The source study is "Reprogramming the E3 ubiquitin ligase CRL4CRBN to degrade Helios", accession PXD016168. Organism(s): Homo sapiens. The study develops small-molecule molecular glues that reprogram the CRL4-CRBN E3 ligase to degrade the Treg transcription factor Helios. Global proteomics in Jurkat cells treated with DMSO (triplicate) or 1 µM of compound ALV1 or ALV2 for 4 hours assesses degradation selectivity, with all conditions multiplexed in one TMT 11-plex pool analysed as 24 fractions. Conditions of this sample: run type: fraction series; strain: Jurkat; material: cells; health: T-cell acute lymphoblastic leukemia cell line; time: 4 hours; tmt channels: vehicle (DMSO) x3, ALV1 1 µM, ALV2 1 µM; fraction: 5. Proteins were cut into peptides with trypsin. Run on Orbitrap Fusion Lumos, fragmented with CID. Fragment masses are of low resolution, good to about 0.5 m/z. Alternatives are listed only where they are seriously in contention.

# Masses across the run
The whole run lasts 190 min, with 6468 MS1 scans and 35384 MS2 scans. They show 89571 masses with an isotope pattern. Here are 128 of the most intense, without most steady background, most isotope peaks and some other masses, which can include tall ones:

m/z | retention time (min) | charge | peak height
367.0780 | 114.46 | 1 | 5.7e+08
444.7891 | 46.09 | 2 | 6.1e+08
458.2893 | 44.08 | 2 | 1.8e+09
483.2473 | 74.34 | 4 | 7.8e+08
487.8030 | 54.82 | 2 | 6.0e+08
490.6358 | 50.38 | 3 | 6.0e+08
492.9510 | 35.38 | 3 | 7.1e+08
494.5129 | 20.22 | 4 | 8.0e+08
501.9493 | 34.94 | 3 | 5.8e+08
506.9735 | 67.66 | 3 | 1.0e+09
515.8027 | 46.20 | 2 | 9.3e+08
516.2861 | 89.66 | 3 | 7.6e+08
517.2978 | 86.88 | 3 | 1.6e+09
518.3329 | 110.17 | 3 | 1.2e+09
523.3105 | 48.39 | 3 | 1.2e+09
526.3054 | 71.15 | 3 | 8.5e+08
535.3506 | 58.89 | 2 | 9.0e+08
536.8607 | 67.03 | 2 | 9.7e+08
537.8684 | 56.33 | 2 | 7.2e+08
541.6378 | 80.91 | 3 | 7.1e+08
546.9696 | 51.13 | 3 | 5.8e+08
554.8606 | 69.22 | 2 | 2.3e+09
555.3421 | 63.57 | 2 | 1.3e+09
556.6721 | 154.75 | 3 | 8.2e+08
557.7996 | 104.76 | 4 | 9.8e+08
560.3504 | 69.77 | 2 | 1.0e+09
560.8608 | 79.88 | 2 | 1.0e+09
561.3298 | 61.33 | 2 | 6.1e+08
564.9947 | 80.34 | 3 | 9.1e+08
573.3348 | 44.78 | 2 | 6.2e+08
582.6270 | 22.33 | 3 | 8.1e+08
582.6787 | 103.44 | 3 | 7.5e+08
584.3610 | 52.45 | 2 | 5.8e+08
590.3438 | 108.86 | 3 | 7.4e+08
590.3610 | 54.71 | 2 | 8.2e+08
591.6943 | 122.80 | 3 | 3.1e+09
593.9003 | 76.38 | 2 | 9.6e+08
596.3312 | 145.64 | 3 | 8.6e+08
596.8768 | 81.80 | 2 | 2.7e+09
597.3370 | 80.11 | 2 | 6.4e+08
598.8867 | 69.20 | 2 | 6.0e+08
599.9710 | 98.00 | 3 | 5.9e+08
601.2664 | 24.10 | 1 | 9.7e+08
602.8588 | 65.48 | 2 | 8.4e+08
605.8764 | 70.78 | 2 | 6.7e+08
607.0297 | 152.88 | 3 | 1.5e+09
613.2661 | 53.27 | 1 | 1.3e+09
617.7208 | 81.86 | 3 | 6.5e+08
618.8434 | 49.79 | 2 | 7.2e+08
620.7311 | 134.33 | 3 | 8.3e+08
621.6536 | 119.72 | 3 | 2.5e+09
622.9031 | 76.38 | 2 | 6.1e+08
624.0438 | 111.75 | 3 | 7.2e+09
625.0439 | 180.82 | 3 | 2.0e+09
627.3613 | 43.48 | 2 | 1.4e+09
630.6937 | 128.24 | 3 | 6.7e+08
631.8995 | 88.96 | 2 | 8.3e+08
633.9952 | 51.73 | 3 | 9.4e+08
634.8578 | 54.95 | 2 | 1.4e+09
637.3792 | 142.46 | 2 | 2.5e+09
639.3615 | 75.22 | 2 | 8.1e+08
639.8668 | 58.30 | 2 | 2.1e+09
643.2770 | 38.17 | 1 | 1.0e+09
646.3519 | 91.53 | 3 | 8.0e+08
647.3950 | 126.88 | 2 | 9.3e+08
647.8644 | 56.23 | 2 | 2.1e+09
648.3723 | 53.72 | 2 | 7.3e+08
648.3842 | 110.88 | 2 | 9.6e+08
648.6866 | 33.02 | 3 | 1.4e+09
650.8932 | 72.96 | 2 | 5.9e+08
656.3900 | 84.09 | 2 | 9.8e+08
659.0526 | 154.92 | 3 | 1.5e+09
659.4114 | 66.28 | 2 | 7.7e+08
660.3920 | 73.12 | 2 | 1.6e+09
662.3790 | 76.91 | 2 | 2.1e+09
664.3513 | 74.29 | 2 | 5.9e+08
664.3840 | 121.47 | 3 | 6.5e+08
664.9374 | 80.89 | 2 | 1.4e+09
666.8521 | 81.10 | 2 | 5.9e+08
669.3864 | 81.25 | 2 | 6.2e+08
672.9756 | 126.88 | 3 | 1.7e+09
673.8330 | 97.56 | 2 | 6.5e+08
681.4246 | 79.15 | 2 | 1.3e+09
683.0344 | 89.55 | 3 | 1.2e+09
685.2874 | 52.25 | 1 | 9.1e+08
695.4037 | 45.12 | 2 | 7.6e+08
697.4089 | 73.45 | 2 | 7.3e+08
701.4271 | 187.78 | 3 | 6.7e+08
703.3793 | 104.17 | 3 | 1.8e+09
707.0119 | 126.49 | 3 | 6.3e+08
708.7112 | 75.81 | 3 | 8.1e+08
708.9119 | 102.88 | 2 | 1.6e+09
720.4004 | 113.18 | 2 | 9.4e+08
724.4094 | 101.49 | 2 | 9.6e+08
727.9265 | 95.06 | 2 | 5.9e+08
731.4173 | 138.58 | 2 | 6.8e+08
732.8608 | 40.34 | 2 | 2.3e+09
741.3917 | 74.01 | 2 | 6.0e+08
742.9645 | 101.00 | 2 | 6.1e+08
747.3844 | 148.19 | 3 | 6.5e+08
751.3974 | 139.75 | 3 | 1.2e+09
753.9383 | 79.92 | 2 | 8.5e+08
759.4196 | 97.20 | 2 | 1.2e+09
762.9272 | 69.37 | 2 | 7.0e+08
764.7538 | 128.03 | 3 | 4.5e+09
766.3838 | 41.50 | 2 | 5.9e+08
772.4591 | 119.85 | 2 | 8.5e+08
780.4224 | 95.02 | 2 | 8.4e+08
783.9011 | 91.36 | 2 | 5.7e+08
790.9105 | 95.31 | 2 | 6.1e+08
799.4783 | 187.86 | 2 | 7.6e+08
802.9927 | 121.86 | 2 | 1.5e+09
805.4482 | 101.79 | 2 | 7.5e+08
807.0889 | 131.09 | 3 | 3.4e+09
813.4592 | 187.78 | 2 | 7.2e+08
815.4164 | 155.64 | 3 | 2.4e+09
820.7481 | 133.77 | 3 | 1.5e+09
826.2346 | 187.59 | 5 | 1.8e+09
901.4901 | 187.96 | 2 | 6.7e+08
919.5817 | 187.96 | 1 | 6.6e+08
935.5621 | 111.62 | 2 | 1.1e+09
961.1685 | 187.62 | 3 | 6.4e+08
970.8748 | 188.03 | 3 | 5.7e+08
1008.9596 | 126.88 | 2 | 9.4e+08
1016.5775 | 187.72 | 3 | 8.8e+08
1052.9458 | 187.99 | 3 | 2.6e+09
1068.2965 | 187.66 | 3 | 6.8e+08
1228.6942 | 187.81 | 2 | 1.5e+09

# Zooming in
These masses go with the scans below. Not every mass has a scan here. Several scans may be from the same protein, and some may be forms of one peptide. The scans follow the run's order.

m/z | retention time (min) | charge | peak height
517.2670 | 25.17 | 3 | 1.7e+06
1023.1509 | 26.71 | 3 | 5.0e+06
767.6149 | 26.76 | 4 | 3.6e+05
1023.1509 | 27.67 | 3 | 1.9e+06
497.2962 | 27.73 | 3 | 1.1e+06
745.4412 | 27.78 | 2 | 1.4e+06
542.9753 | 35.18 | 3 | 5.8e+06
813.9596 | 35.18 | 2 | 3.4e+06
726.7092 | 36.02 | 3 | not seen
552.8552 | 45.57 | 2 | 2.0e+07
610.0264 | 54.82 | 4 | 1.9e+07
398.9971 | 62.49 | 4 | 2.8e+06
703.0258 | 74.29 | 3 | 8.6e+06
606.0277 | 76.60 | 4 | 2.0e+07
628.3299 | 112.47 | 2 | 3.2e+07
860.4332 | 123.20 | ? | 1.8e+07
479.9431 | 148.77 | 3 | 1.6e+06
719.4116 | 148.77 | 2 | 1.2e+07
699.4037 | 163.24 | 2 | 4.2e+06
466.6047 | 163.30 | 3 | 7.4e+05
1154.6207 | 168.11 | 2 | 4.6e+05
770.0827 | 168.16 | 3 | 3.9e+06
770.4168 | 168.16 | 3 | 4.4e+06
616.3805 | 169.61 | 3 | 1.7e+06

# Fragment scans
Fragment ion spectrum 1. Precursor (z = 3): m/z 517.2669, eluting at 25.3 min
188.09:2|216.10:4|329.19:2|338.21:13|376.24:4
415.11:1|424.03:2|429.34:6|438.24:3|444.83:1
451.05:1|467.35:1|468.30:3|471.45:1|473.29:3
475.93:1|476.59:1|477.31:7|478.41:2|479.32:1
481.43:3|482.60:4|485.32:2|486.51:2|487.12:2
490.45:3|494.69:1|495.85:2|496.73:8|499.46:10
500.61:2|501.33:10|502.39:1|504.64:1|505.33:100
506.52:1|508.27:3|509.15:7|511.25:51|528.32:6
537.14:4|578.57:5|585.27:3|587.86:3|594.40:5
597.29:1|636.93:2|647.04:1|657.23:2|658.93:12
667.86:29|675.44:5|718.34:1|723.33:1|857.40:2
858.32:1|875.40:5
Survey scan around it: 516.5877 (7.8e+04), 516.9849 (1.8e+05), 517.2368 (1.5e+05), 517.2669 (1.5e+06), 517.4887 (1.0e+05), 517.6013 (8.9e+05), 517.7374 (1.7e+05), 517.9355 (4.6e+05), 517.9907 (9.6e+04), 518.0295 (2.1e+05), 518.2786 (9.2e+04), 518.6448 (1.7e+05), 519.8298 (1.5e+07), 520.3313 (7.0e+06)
Identified fragments: 376.24 (y1 +K[+229.1629]), 477.31 (y2 +T), 675.44 (y4 +PT), 338.21 (y4++), 468.30 (y6++ +PY), 594.40 (y8++ +DH), 667.86 (y9++ +F), 216.10 (b2 +NT), 875.40 (b7), 438.24 (b7++), 587.86 (b10++ +PTT), 658.93 (y9-H2O++), 857.40 (b7-H2O), 188.09 (a2), 511.25 (precursor-H2O+++), 478.41 (y2 isotope)
Top candidate: NTFDHPYPTTK[+229.1629]
P(correct): 0.99
Could also be: none close

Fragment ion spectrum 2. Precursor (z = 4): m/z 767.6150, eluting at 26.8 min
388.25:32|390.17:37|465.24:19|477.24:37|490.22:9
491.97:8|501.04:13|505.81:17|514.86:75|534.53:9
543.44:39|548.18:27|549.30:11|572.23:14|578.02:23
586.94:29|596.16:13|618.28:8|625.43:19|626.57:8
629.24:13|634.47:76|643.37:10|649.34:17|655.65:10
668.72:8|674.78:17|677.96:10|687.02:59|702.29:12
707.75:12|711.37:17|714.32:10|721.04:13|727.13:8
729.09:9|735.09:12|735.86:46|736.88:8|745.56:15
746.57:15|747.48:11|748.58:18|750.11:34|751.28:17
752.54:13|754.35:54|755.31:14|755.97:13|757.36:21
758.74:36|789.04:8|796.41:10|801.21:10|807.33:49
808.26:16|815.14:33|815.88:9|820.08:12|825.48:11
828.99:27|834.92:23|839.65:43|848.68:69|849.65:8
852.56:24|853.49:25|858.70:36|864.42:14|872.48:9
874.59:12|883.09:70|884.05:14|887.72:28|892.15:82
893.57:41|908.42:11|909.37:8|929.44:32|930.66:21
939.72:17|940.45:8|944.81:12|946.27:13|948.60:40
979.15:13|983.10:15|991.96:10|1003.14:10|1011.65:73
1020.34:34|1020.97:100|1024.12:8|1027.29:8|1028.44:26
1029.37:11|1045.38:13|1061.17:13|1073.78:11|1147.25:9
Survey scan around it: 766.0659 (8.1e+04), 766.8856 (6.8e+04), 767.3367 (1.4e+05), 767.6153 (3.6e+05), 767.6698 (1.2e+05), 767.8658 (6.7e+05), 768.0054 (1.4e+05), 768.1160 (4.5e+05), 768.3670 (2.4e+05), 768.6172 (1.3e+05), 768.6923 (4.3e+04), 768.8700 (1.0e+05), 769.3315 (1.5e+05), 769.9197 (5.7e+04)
Identified fragments: 390.17 (y4), 477.24 (y5 +S), 548.18 (y6 +A), 649.34 (y7 +T), 807.33 (y9 +GT), 908.42 (y10 +T), 634.47 (y15++), 755.97 (y18++ +ADG), 820.08 (y19++ +Q), 848.68 (y20++ +G), 948.60 (y22++ +LS), 991.96 (y23++ +S), 1020.34 (y24++ +G), 388.25 (b2 +[+229.1629]-SA), 572.23 (b4 +PS), 629.24 (b5 +G), 757.36 (b6 +Q), 929.44 (b8 +N[+0.9840]G), 1028.44 (b9 +V), 815.14 (b16++), 872.48 (b7 or b17++), 892.15 (y21++ or b18-H2O++), 549.30 (y6 isotope), 808.26 (y9 isotope), 1029.37 (b9 isotope)
Top candidate: [+229.1629]-SAPSGQN[+0.9840]GVGSLSGQADGSSGGATGTTASGTGR
P(correct): 0.95
Could also be: none close

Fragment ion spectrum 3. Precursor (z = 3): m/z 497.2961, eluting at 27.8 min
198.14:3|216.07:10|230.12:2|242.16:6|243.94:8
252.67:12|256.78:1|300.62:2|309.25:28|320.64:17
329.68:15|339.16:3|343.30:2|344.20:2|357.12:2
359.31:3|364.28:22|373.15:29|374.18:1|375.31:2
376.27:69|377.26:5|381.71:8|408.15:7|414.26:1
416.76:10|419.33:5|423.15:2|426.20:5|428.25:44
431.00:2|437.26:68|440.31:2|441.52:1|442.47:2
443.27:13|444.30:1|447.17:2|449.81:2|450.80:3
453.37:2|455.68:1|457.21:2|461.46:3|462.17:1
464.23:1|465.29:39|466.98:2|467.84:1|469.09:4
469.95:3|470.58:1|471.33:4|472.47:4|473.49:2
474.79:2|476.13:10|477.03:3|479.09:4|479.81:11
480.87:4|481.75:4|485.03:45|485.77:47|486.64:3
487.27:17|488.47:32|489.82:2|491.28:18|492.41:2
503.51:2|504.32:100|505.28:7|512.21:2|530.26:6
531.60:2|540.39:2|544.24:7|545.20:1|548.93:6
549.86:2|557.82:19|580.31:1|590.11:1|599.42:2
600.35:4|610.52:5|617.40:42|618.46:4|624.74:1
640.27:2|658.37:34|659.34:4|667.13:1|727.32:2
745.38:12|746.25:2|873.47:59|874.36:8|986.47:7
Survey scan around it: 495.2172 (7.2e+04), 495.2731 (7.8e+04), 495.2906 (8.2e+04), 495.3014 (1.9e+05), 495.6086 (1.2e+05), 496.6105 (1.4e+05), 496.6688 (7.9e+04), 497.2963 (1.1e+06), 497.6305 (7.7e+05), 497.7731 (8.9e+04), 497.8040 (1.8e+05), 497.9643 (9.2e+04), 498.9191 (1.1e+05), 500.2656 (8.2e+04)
Identified fragments: 376.27 (y1 +K[+229.1629]), 504.32 (y2 +Q), 252.67 (y2++), 617.40 (y3 +L), 309.25 (y3++), 416.76 (y5++ +SQ), 344.20 (b1 +[+229.1629]-N), 443.27 (b2 +V), 530.26 (b3 +S), 658.37 (b4 +Q), 329.68 (b4++), 873.47 (b6 +SQ), 437.26 (b6++), 986.47 (b7 +L), 557.82 (b8++ +Q), 487.27 (y2-NH3), 600.35 (y3-NH3), 426.20 (b2-NH3), 320.64 (b4-H2O++), 428.25 (b6-H2O++), 485.03 (b7-H2O++), 364.28 (b5-H2O++ or y4-H2O++), 373.15 (b5++ or y4++), 745.38 (b5 or y4), 491.28 (precursor-H2O+++), 377.26 (y1 isotope), 444.30 (b2 isotope), 505.28 (y2 isotope), 618.46 (y3 isotope), 659.34 (b4 isotope), 874.36 (b6 isotope)
Top candidate: [+229.1629]-NVSQSQLQK[+229.1629]
P(correct): 0.99
Could also be: none close

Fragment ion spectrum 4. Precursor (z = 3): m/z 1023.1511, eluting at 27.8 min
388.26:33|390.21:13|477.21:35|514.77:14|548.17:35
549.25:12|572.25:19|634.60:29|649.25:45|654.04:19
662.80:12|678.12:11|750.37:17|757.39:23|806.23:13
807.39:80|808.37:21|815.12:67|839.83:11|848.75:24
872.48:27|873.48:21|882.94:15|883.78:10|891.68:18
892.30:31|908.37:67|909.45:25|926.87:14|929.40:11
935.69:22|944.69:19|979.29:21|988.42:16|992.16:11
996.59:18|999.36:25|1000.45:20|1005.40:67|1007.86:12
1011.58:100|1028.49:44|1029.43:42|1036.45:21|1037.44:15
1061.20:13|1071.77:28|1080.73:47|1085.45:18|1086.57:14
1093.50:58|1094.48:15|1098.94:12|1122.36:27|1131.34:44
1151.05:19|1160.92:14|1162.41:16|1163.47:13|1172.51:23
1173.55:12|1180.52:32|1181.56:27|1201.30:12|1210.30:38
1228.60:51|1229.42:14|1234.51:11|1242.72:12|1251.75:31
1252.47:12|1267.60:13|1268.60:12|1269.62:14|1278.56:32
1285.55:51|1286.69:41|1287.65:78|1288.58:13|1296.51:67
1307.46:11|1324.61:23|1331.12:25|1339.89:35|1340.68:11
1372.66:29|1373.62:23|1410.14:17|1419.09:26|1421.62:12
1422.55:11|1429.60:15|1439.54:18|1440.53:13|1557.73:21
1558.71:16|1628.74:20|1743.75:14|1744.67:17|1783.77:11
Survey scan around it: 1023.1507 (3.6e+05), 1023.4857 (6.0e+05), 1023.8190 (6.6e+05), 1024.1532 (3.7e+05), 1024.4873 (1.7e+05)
Same neutral mass as scan 2, at another charge. Recurring here: that scan's b16++, y4, y5, y6, y7, y9, y10 and y23++.
Identified fragments: 390.21 (y4), 477.21 (y5 +S), 548.17 (y6 +A), 649.25 (y7 +T), 750.37 (y8 +T), 807.39 (y9 +G), 908.37 (y10 +T), 1036.45 (y12 +GA), 1093.50 (y13 +G), 1180.52 (y14 +S), 1267.60 (y15 +S), 1324.61 (y16 +G), 662.80 (y16++), 1439.54 (y17 +D), 992.16 (y23++), 1098.94 (y26++ +GVG), 388.26 (b2 +[+229.1629]-SA), 572.25 (b4 +PS), 757.39 (b6 +GQ), 929.40 (b8 +N[+0.9840]G), 1028.49 (b9 +V), 1085.45 (b10 +G), 1172.51 (b11 +S), 1285.55 (b12 +L), 1372.66 (b13 +S), 1429.60 (b14 +G), 1557.73 (b15 +Q), 1628.74 (b16 +A), 815.12 (b16++), 1743.75 (b17 +D), 944.69 (b19++ +GS), 988.42 (b20++ +S), 1080.73 (b23++ +GGA), 1131.34 (b24++ +T), 1210.30 (b26++ +GT), 1296.51 (b28++ +TA), 1339.89 (b29++ +S), 1419.09 (b31++ +GT), 1421.62 (y17-H2O), 1251.75 (b27-H2O++), 872.48 (b7 or b17++), 549.25 (y6 isotope), 808.37 (y9 isotope), 909.45 (y10 isotope), 1037.44 (y12 isotope), 1086.57 (b10 isotope), 1094.48 (y13 isotope), 1173.55 (b11 isotope), 1181.56 (y14 isotope), 1286.69 (b12 isotope), 1373.62 (b13 isotope), 1422.55 (y17-H2O isotope), 1440.53 (y17 isotope), 1558.71 (b15 isotope), 1744.67 (b17 isotope)
Top candidate: [+229.1629]-SAPSGQN[+0.9840]GVGSLSGQADGSSGGATGTTASGTGR
P(correct): 0.90
Could also be: none close

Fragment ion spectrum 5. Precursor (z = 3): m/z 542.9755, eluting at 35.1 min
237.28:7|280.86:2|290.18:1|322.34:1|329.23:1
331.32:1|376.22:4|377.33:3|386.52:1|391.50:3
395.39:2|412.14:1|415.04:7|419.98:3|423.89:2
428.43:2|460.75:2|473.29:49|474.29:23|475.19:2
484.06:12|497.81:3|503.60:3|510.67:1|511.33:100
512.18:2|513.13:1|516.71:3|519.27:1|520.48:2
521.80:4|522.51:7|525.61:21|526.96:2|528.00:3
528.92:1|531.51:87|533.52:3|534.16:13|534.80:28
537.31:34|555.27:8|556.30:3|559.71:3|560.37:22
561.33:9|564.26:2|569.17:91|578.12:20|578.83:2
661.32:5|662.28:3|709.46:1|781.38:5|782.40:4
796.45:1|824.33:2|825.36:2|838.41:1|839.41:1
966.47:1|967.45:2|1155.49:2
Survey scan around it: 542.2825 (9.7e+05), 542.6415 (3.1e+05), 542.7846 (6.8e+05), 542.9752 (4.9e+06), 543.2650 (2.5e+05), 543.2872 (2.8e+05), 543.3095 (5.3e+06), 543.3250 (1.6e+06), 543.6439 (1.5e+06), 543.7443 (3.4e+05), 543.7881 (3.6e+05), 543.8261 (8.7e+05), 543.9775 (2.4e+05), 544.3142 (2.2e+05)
Identified fragments: 376.22 (y1 +K[+229.1629]), 473.29 (y2 +P), 237.28 (y2++), 560.37 (y3 +S), 661.32 (y4 +T), 395.39 (y5++ +Q), 555.27 (b3 +[+229.1629]-VPE), 781.38 (b5 +PE), 838.41 (b6 +G), 966.47 (b7 +Q), 484.06 (b7++), 534.16 (b8++ +T), 578.12 (b9++ +S), 525.61 (b8-H2O++ or b8-NH3++), 556.30 (b3 isotope), 561.33 (y3 isotope)
Top candidate: [+229.1629]-VPEPEGQTSPK[+229.1629]
P(correct): 0.99
Could also be: none close

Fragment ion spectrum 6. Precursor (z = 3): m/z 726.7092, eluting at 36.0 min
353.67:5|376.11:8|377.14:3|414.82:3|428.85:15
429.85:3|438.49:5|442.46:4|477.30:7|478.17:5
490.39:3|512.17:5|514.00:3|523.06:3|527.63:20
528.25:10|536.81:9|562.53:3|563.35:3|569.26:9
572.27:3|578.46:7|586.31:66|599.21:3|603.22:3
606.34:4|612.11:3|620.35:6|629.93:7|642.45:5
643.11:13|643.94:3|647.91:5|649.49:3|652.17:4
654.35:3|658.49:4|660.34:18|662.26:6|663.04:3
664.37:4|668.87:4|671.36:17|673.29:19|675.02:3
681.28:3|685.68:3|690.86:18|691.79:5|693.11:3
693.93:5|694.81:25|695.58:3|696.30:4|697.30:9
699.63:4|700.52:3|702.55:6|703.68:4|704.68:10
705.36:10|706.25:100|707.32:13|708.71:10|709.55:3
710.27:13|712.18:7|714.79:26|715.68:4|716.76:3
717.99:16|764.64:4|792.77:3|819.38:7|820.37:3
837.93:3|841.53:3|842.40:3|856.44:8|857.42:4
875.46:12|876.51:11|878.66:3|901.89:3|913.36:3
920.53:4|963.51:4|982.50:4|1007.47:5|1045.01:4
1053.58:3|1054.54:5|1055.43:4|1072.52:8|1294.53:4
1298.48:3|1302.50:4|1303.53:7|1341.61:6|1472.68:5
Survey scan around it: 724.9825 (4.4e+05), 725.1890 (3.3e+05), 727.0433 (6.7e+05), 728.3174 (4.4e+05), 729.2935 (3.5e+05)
Identified fragments: no assignments
Top candidate: no confident match

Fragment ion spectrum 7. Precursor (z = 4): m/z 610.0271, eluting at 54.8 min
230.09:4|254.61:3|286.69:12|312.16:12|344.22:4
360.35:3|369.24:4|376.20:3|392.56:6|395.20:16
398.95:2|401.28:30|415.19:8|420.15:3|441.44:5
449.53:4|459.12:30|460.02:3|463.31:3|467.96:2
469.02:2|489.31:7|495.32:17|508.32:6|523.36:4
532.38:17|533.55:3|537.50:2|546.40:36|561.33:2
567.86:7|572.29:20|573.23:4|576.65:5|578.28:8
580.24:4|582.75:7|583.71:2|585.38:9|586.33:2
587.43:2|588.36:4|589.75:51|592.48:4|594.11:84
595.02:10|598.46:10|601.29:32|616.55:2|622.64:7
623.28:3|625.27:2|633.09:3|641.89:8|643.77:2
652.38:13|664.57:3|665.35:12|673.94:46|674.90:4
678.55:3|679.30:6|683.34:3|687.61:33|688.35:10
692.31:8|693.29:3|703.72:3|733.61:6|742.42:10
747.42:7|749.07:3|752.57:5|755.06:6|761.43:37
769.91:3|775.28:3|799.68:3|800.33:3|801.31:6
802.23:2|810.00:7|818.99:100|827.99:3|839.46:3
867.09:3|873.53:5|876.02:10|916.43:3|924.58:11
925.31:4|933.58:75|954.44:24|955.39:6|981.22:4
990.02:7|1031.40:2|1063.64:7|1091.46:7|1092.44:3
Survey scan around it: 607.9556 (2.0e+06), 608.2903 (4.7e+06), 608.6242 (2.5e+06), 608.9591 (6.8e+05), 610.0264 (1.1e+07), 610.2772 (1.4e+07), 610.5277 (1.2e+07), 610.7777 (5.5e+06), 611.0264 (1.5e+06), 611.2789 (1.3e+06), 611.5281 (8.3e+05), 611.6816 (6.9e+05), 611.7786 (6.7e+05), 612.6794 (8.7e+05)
Identified fragments: 312.16 (y2 +HR), 459.12 (y3 +M[+15.9949]), 572.29 (y4 +L), 286.69 (y4++), 801.31 (y6 +ND), 401.28 (y6++), 916.43 (y7 +D), 532.38 (y8++ +F), 625.27 (y10++ +DA), 673.94 (y11++ +P), 742.42 (y12++ +H), 495.32 (y12+++), 415.19 (b2 +[+229.1629]-GQ), 578.28 (b3 +Y), 692.31 (b4 +N), 839.46 (b5 +F), 954.44 (b6 +D), 1091.46 (b7 +H), 546.40 (b7++), 652.38 (b9++ +PD), 687.61 (b10++ +A), 761.43 (b11++ +F), 818.99 (b12++ +D), 876.02 (b13++ +N), 933.58 (b14++ +D), 924.58 (b14-H2O++), 460.02 (y3 isotope), 573.23 (y4 isotope), 693.29 (b4 isotope), 802.23 (y6 isotope), 955.39 (b6 isotope), 1092.44 (b7 isotope)
Top candidate: [+229.1629]-GQYNFDHPDAFDNDLM[+15.9949]HR
P(correct): 0.99
Could also be: none close

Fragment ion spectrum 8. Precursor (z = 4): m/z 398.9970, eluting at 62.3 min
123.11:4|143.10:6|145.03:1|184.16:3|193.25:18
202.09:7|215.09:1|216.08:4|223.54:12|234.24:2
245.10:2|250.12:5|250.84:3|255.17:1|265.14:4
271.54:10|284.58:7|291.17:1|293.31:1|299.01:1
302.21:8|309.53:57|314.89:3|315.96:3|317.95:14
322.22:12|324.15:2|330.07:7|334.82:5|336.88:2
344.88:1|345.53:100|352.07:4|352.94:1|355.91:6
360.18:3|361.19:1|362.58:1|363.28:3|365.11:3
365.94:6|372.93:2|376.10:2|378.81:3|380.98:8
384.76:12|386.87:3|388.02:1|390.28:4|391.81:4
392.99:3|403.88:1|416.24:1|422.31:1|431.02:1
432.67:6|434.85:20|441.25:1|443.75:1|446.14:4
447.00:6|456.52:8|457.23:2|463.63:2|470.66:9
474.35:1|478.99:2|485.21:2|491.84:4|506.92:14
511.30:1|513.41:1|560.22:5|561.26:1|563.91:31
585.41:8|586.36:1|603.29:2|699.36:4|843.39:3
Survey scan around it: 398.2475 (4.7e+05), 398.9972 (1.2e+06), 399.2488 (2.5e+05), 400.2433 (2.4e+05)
Identified fragments: 446.14 (b2 +[+229.1629]-DT), 223.54 (b2++), 365.94 (b4++ +RQ), 345.53 (b6+++ +RF), 434.85 (b5-H2O++)
Top candidate: [+229.1629]-DTRQRFAIK[+229.1629]
P(correct): 0.95
Could also be: none close

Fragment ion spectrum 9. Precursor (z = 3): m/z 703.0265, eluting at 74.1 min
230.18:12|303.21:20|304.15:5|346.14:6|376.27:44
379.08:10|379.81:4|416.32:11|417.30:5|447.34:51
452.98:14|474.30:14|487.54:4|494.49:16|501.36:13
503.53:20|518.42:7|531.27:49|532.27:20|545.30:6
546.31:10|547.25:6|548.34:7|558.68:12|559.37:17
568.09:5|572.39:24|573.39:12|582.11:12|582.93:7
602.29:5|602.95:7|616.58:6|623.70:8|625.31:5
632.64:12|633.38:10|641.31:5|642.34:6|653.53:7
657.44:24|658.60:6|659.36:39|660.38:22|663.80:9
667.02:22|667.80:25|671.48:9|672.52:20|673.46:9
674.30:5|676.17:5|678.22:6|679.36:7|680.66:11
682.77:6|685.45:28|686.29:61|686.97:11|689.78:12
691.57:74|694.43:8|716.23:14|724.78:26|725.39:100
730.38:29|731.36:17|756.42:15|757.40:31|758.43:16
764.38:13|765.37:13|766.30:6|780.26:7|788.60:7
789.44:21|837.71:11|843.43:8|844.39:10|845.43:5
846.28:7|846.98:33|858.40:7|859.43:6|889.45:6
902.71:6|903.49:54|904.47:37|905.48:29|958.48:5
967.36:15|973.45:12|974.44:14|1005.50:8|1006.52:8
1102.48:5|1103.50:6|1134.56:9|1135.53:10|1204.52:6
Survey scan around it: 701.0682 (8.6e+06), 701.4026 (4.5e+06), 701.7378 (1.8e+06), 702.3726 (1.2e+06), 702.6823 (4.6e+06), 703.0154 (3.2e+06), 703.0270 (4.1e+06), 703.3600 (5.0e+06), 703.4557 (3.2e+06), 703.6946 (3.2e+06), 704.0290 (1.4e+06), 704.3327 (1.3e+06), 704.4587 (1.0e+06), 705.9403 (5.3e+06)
Identified fragments: 303.21 (y2 +QR), 416.32 (y3 +I), 531.27 (y4 +D), 659.36 (y5 +Q), 730.38 (y6 +A), 858.40 (y7 +Q), 973.45 (y8 +D), 1102.48 (y9 +E), 602.29 (y10++ +T), 501.36 (b3 +[+229.1629]-ASL), 572.39 (b4 +A), 757.40 (b6 +QG), 1005.50 (b8 +FT), 503.53 (b8++), 1134.56 (b9 +E), 625.31 (b10++ +D), 724.78 (b12++ +QA), 641.31 (y5-H2O), 642.34 (y5-NH3), 494.49 (b8-H2O++), 532.27 (y4 isotope), 573.39 (b4 isotope), 731.36 (y6 isotope), 758.43 (b6 isotope)
Top candidate: [+229.1629]-ASLAQGFTEDQAQDIQR
P(correct): 0.99
Could also be: none close

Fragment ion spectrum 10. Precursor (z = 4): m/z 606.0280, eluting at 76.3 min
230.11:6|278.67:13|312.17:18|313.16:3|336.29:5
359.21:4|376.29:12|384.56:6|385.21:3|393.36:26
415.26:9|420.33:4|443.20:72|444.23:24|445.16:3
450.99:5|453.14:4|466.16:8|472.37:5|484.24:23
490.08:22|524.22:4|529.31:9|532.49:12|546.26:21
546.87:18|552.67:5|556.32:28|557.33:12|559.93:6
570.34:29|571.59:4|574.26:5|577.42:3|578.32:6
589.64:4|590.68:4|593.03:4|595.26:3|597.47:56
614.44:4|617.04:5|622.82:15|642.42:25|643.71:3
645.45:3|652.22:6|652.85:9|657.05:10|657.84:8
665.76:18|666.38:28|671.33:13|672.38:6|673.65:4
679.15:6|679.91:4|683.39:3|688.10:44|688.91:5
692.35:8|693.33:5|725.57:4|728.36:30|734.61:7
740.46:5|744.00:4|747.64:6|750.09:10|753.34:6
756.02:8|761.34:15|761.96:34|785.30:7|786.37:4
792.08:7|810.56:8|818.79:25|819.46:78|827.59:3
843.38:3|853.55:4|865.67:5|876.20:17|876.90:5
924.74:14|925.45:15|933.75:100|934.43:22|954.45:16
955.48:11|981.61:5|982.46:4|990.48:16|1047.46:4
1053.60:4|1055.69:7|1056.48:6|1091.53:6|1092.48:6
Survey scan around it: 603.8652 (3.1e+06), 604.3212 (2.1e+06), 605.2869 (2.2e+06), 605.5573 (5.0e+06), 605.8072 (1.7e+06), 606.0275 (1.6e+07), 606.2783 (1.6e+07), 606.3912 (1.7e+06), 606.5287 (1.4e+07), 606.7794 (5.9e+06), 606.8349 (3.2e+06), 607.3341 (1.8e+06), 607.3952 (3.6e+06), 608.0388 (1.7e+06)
Relative to scan 7, the neutral mass is about 16.00 Da lighter. The peaks in common include scan 7's b7, b7++, b10++, b11++, b12++, b13++, b14++ and y2. Moved by the same mass, divided by the ion's charge: scan 7's y3 to 443.20, y4 to 556.32, y4++ to 278.67, y6 to 785.30, y6++ to 393.36.
Identified fragments: 312.17 (y2 +HR), 443.20 (y3 +M), 556.32 (y4 +L), 278.67 (y4++), 671.33 (y5 +D), 785.30 (y6 +N), 393.36 (y6++), 1047.46 (y8 +FD), 559.93 (y9++ +A), 665.76 (y11++ +PD), 490.08 (y12+++ +H), 415.26 (b2 +[+229.1629]-GQ), 578.32 (b3 +Y), 692.35 (b4 +N), 954.45 (b6 +FD), 1091.53 (b7 +H), 546.26 (b7++), 688.10 (b10++ +PDA), 761.34 (b11++ +F), 818.79 (b12++ +D), 876.20 (b13++ +N), 933.75 (b14++ +D), 444.23 (y3 isotope), 557.33 (y4 isotope), 672.38 (y5 isotope), 786.37 (y6 isotope), 955.48 (b6 isotope)
Top candidate: [+229.1629]-GQYNFDHPDAFDNDLMHR
P(correct): 0.99
Could also be: none close

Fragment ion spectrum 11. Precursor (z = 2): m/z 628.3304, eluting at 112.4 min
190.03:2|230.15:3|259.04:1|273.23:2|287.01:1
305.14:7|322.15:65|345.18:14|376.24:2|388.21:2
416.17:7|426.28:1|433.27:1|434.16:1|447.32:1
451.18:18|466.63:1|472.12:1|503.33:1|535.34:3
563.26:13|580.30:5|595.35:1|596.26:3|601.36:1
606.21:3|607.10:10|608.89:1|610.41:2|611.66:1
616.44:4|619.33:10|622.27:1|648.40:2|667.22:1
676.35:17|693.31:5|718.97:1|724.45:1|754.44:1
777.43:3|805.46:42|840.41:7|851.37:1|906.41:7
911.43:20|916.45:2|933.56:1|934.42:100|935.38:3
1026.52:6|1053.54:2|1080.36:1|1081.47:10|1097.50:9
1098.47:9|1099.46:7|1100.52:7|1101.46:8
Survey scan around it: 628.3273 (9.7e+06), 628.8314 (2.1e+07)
Identified fragments: 322.15 (y2 +FR), 451.18 (y3 +E), 580.30 (y4 +E), 693.31 (y5 +L), 840.41 (y6 +F), 911.43 (y7 +A), 345.18 (b1 +[+229.1629]-D), 416.17 (b2 +A), 563.26 (b3 +F), 676.35 (b4 +L), 805.46 (b5 +E), 934.42 (b6 +E), 1081.47 (b7 +F), 305.14 (y2-NH3), 388.21 (a2), 535.34 (a3), 648.40 (a4), 777.43 (a5), 906.41 (a6), 1053.54 (a7), 619.33 (precursor-H2O++), 935.38 (b6 isotope)
Top candidate: [+229.1629]-DAFLEEFR
P(correct): 0.99
Could also be: none close

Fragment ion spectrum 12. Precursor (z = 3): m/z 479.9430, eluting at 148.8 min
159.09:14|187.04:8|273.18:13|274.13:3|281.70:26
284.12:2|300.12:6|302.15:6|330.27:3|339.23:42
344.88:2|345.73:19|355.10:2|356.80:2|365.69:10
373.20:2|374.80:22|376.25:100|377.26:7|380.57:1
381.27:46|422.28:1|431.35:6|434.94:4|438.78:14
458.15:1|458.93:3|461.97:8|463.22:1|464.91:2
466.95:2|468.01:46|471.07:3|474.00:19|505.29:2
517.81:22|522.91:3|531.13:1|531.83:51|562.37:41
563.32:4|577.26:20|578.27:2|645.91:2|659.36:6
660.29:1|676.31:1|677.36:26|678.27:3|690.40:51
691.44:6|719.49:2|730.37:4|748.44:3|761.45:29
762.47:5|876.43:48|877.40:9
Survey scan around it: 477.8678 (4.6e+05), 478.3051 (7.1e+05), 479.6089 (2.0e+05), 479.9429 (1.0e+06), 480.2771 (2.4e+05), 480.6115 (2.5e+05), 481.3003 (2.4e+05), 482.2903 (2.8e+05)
Identified fragments: 376.25 (y1 +K[+229.1629]), 562.37 (y2 +W), 281.70 (y2++), 677.36 (y3 +D), 339.23 (y3++), 748.44 (y4 +A), 374.80 (y4++), 431.35 (y5++ +L), 577.26 (b3 +[+229.1629]-EFA), 690.40 (b4 +L), 345.73 (b4++), 761.45 (b5 +A), 381.27 (b5++), 876.43 (b6 +D), 438.78 (b6++), 531.83 (b7++ +W), 659.36 (y3-H2O), 730.37 (y4-H2O), 365.69 (y4-H2O++), 522.91 (b7-H2O++), 474.00 (precursor-H2O+++), 159.09 (imm(W)), 377.26 (y1 isotope), 563.32 (y2 isotope), 578.27 (b3 isotope), 660.29 (y3-H2O isotope), 678.27 (y3 isotope), 691.44 (b4 isotope), 762.47 (b5 isotope), 877.40 (b6 isotope)
Top candidate: [+229.1629]-EFALADWK[+229.1629]
P(correct): 0.98
Could also be: none close

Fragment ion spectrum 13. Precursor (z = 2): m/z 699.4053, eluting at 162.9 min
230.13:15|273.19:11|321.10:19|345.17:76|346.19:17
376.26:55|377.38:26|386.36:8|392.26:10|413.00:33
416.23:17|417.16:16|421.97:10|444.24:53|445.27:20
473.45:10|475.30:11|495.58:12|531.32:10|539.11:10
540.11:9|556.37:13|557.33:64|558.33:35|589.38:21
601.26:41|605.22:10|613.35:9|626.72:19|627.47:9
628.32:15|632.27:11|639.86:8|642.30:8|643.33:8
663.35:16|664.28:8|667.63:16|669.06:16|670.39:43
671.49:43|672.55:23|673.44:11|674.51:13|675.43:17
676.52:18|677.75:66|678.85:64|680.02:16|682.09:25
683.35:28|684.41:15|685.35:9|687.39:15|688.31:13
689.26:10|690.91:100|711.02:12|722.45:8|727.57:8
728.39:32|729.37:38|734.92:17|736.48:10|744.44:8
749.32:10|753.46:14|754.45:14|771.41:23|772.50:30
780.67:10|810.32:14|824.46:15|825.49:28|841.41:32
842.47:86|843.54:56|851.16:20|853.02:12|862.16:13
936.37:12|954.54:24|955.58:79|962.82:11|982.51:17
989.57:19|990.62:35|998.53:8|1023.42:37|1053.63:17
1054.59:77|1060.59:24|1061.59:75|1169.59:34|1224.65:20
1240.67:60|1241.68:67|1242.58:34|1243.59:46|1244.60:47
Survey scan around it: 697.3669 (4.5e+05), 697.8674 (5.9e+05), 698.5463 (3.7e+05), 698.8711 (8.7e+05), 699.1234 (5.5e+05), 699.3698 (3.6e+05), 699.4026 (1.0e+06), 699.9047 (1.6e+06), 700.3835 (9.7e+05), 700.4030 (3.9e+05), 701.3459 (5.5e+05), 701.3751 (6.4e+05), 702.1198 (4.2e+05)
Identified fragments: 556.37 (y4), 728.39 (y6 +TA), 841.41 (y7 +L), 954.54 (y8 +L), 1053.63 (y9 +V), 345.17 (b1 +[+229.1629]-D), 444.24 (b2 +V), 557.33 (b3 +L), 670.39 (b4 +L), 771.41 (b5 +T), 842.47 (b6 +A), 989.57 (b7 +F), 1060.59 (b8 +A), 321.10 (y2-NH3), 753.46 (b5-H2O), 824.46 (b6-H2O), 416.23 (a2), 445.27 (b2 isotope), 843.54 (b6 isotope)
Top candidate: [+229.1629]-DVLLTAFAYR
P(correct): 0.95
Could also be: none close

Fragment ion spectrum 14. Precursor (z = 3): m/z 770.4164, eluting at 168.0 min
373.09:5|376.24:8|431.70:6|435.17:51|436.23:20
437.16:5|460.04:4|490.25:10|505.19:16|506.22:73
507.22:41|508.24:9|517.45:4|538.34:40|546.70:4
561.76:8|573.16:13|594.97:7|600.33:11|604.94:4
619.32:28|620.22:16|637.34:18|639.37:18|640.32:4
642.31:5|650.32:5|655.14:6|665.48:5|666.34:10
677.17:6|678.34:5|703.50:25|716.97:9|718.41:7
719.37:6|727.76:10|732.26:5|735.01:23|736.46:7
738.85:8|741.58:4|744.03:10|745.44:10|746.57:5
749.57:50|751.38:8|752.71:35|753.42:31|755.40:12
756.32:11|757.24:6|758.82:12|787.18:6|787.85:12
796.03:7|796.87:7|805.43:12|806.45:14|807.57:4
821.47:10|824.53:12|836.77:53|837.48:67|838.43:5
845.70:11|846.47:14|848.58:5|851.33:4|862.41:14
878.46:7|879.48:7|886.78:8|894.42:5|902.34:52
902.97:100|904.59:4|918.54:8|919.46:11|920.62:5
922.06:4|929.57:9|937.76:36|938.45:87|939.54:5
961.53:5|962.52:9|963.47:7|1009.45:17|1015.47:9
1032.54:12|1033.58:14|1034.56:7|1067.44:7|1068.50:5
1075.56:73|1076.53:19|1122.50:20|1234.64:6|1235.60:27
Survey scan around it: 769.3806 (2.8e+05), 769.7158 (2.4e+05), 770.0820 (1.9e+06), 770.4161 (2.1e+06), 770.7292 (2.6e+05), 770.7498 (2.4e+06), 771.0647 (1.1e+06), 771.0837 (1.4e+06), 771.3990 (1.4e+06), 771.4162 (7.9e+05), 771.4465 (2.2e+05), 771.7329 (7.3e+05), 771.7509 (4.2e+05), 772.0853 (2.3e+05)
Identified fragments: 435.17 (y3 +PYR), 506.22 (y4 +A), 619.32 (y5 +L), 718.41 (y6 +V), 805.43 (y7 +S), 904.59 (y8 +V), 961.53 (y9 +G), 919.46 (y17++), 642.31 (b4), 755.40 (b5 +I), 918.54 (b6 +Y), 1032.54 (b7 +N), 752.71 (b12++), 796.03 (b13++ +S), 845.70 (b14++ +V), 902.34 (b15++ +L), 937.76 (b16++ +A), 1015.47 (b7-NH3), 436.23 (y3 isotope)
Top candidate: [+229.1629]-QNVAIYNPSMGVSVLAPYR at M+1
P(correct): 0.90
Could also be: [+229.1629]-QNVAIYN[+0.9840]PSMGVSVLAPYR, 0.05
The extra dalton could be deamidation or an isotope peak.

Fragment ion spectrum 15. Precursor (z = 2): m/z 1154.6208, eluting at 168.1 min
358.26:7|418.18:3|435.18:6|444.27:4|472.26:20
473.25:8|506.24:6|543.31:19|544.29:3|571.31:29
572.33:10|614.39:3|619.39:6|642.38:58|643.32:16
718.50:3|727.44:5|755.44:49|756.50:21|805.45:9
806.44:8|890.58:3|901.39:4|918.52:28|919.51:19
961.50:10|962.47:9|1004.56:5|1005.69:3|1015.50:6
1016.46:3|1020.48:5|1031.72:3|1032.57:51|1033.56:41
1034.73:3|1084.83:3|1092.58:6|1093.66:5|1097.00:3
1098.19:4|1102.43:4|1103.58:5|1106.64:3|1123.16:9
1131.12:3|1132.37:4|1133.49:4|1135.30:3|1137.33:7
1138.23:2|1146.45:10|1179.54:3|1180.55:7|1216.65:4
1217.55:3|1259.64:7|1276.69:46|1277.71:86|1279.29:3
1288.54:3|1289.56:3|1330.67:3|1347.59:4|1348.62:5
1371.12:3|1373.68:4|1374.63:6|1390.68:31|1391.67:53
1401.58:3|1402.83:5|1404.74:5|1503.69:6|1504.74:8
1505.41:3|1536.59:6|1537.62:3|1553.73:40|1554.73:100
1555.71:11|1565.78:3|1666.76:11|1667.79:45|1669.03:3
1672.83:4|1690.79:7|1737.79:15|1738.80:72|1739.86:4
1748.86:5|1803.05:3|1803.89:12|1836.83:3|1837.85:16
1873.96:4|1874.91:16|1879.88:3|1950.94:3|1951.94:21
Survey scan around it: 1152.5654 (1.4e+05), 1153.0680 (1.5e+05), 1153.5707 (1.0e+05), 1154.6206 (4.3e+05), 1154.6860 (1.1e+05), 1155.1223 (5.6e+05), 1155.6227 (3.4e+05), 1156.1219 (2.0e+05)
Identified fragments: 435.18 (y3 +PYR), 506.24 (y4 +A), 619.39 (y5 +L), 718.50 (y6 +V), 805.45 (y7 +S), 961.50 (y9 +GV), 1092.58 (y10 +M), 1179.54 (y11 +S), 1276.69 (y12 +P), 1390.68 (y13 +N), 1553.73 (y14 +Y), 1666.76 (y15 +I), 1737.79 (y16 +A), 1950.94 (y18 +NV), 358.26 (b1 +[+229.1629]-Q), 472.26 (b2 +N), 571.31 (b3 +V), 642.38 (b4 +A), 755.44 (b5 +I), 918.52 (b6 +Y), 1032.57 (b7 +N), 1216.65 (b9 +PS), 1347.59 (b10 +M), 1404.74 (b11 +G), 1503.69 (b12 +V), 1803.05 (b15 +SVL), 1873.96 (b16 +A), 418.18 (y3-NH3), 1259.64 (y12-NH3), 1373.68 (y13-NH3), 901.39 (b6-NH3), 1015.50 (b7-NH3), 1330.67 (b10-NH3), 1672.83 (b14-NH3), 444.27 (a2), 543.31 (a3), 614.39 (a4), 727.44 (a5), 890.58 (a6), 1004.56 (a7), 1146.45 (precursor-NH3++), 473.25 (b2 isotope), 572.33 (b3 isotope), 643.32 (b4 isotope), 756.50 (b5 isotope), 919.51 (b6 isotope), 1016.46 (b7-NH3 isotope), 1033.56 (b7 isotope), 1217.55 (b9 isotope)
Top candidate: [+229.1629]-QNVAIYNPSMGVSVLAPYR
P(correct): 0.99
Could also be: none close

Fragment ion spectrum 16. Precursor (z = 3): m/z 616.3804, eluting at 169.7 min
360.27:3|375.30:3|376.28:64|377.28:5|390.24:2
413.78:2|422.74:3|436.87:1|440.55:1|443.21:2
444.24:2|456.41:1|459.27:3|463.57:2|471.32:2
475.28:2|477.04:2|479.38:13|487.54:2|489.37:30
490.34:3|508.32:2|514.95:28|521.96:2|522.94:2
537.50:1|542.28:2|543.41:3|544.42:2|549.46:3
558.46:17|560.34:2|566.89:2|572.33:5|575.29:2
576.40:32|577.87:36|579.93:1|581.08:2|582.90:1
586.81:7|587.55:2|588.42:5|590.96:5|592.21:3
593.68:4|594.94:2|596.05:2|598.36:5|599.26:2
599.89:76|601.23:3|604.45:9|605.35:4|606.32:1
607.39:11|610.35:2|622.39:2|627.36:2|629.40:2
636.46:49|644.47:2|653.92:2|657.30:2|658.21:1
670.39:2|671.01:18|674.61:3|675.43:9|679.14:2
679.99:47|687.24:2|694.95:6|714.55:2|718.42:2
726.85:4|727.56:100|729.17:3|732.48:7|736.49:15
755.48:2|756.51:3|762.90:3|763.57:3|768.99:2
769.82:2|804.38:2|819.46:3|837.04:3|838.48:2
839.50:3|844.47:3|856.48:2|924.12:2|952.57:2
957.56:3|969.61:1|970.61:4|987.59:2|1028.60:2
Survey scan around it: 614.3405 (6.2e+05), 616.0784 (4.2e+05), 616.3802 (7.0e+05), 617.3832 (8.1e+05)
Identified fragments: 376.28 (y1 +K[+229.1629]), 489.37 (y2 +I), 576.40 (y3 +S), 675.43 (y4 +V), 732.48 (y5 +G), 819.46 (y6 +S), 844.47 (b6), 957.56 (b7 +I), 479.38 (b7++), 1028.60 (b8 +A), 514.95 (b8++), 636.46 (b11++ +SGV), 679.99 (b12++ +S), 577.87 (b10-H2O++), 671.01 (b12-H2O++), 727.56 (b13-H2O++), 558.46 (b9++ or y3-H2O), 377.28 (y1 isotope), 490.34 (y2 isotope)
Top candidate: [+229.1629]-EAVTTLIASGVSIK[+229.1629]
P(correct): 0.99
Could also be: none close

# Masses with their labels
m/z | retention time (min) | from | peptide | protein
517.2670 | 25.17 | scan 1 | NTFDHPYPTTK[+229.1629] | DCAF7
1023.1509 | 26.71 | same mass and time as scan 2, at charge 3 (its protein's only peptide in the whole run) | [+229.1629]-SAPSGQN[+0.9840]GVGSLSGQADGSSGGATGTTASGTGR | FOXP4 (rests on one peptide)
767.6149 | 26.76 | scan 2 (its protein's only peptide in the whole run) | [+229.1629]-SAPSGQN[+0.9840]GVGSLSGQADGSSGGATGTTASGTGR | FOXP4 (rests on one peptide)
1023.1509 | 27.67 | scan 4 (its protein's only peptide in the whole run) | [+229.1629]-SAPSGQN[+0.9840]GVGSLSGQADGSSGGATGTTASGTGR | FOXP4 (rests on one peptide)
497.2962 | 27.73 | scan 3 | [+229.1629]-NVSQSQLQK[+229.1629] | MTPAP
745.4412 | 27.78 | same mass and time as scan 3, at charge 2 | [+229.1629]-NVSQSQLQK[+229.1629] | MTPAP
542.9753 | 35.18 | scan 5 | [+229.1629]-VPEPEGQTSPK[+229.1629] | PAN2 (or a close relative)
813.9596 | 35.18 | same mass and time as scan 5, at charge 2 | [+229.1629]-VPEPEGQTSPK[+229.1629] | PAN2 (or a close relative)
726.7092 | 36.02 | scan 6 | unknown | -
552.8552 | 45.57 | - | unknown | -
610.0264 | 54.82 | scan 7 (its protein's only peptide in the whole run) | [+229.1629]-GQYNFDHPDAFDNDLM[+15.9949]HR | UCK1 (rests on one peptide)
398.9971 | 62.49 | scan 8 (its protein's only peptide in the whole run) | [+229.1629]-DTRQRFAIK[+229.1629] | MAST3 (rests on one peptide)
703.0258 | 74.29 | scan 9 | [+229.1629]-ASLAQGFTEDQAQDIQR | FANCG
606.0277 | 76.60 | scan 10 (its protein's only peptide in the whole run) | [+229.1629]-GQYNFDHPDAFDNDLMHR | UCK1 (rests on one peptide)
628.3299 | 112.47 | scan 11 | [+229.1629]-DAFLEEFR | FANCG
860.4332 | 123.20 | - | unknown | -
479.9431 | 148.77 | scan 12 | [+229.1629]-EFALADWK[+229.1629] | PAN2 (or a close relative)
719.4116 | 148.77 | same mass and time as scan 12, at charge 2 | [+229.1629]-EFALADWK[+229.1629] | PAN2 (or a close relative)
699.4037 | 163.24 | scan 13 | [+229.1629]-DVLLTAFAYR | FANCG
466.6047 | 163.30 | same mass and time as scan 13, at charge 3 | [+229.1629]-DVLLTAFAYR | FANCG
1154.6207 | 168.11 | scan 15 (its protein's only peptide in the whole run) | [+229.1629]-QNVAIYNPSMGVSVLAPYR | NECTIN1 (rests on one peptide)
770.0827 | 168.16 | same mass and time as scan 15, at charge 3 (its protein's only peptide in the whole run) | [+229.1629]-QNVAIYNPSMGVSVLAPYR | NECTIN1 (rests on one peptide)
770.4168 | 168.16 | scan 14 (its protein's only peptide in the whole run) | [+229.1629]-QNVAIYNPSMGVSVLAPYR at M+1 | NECTIN1 (rests on one peptide)
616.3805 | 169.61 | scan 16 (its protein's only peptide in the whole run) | [+229.1629]-EAVTTLIASGVSIK[+229.1629] | ATP2C1 (rests on one peptide)

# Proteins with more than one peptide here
- Scans 5 and 12: 2 peptides of Isoform 2 of PAN2-PAN3 deadenylation complex catalytic subunit PAN2 (PAN2, Q504Q3-2). These scans cover residues 776-783 and 1177-1187 of its 1198 residues. Each could also come from a close relative.
- Scans 9, 11 and 13: 3 peptides of Fanconi anemia group G protein (FANCG, O15287). These scans cover residues 82-98, 205-214 and 606-613 of its 622 residues.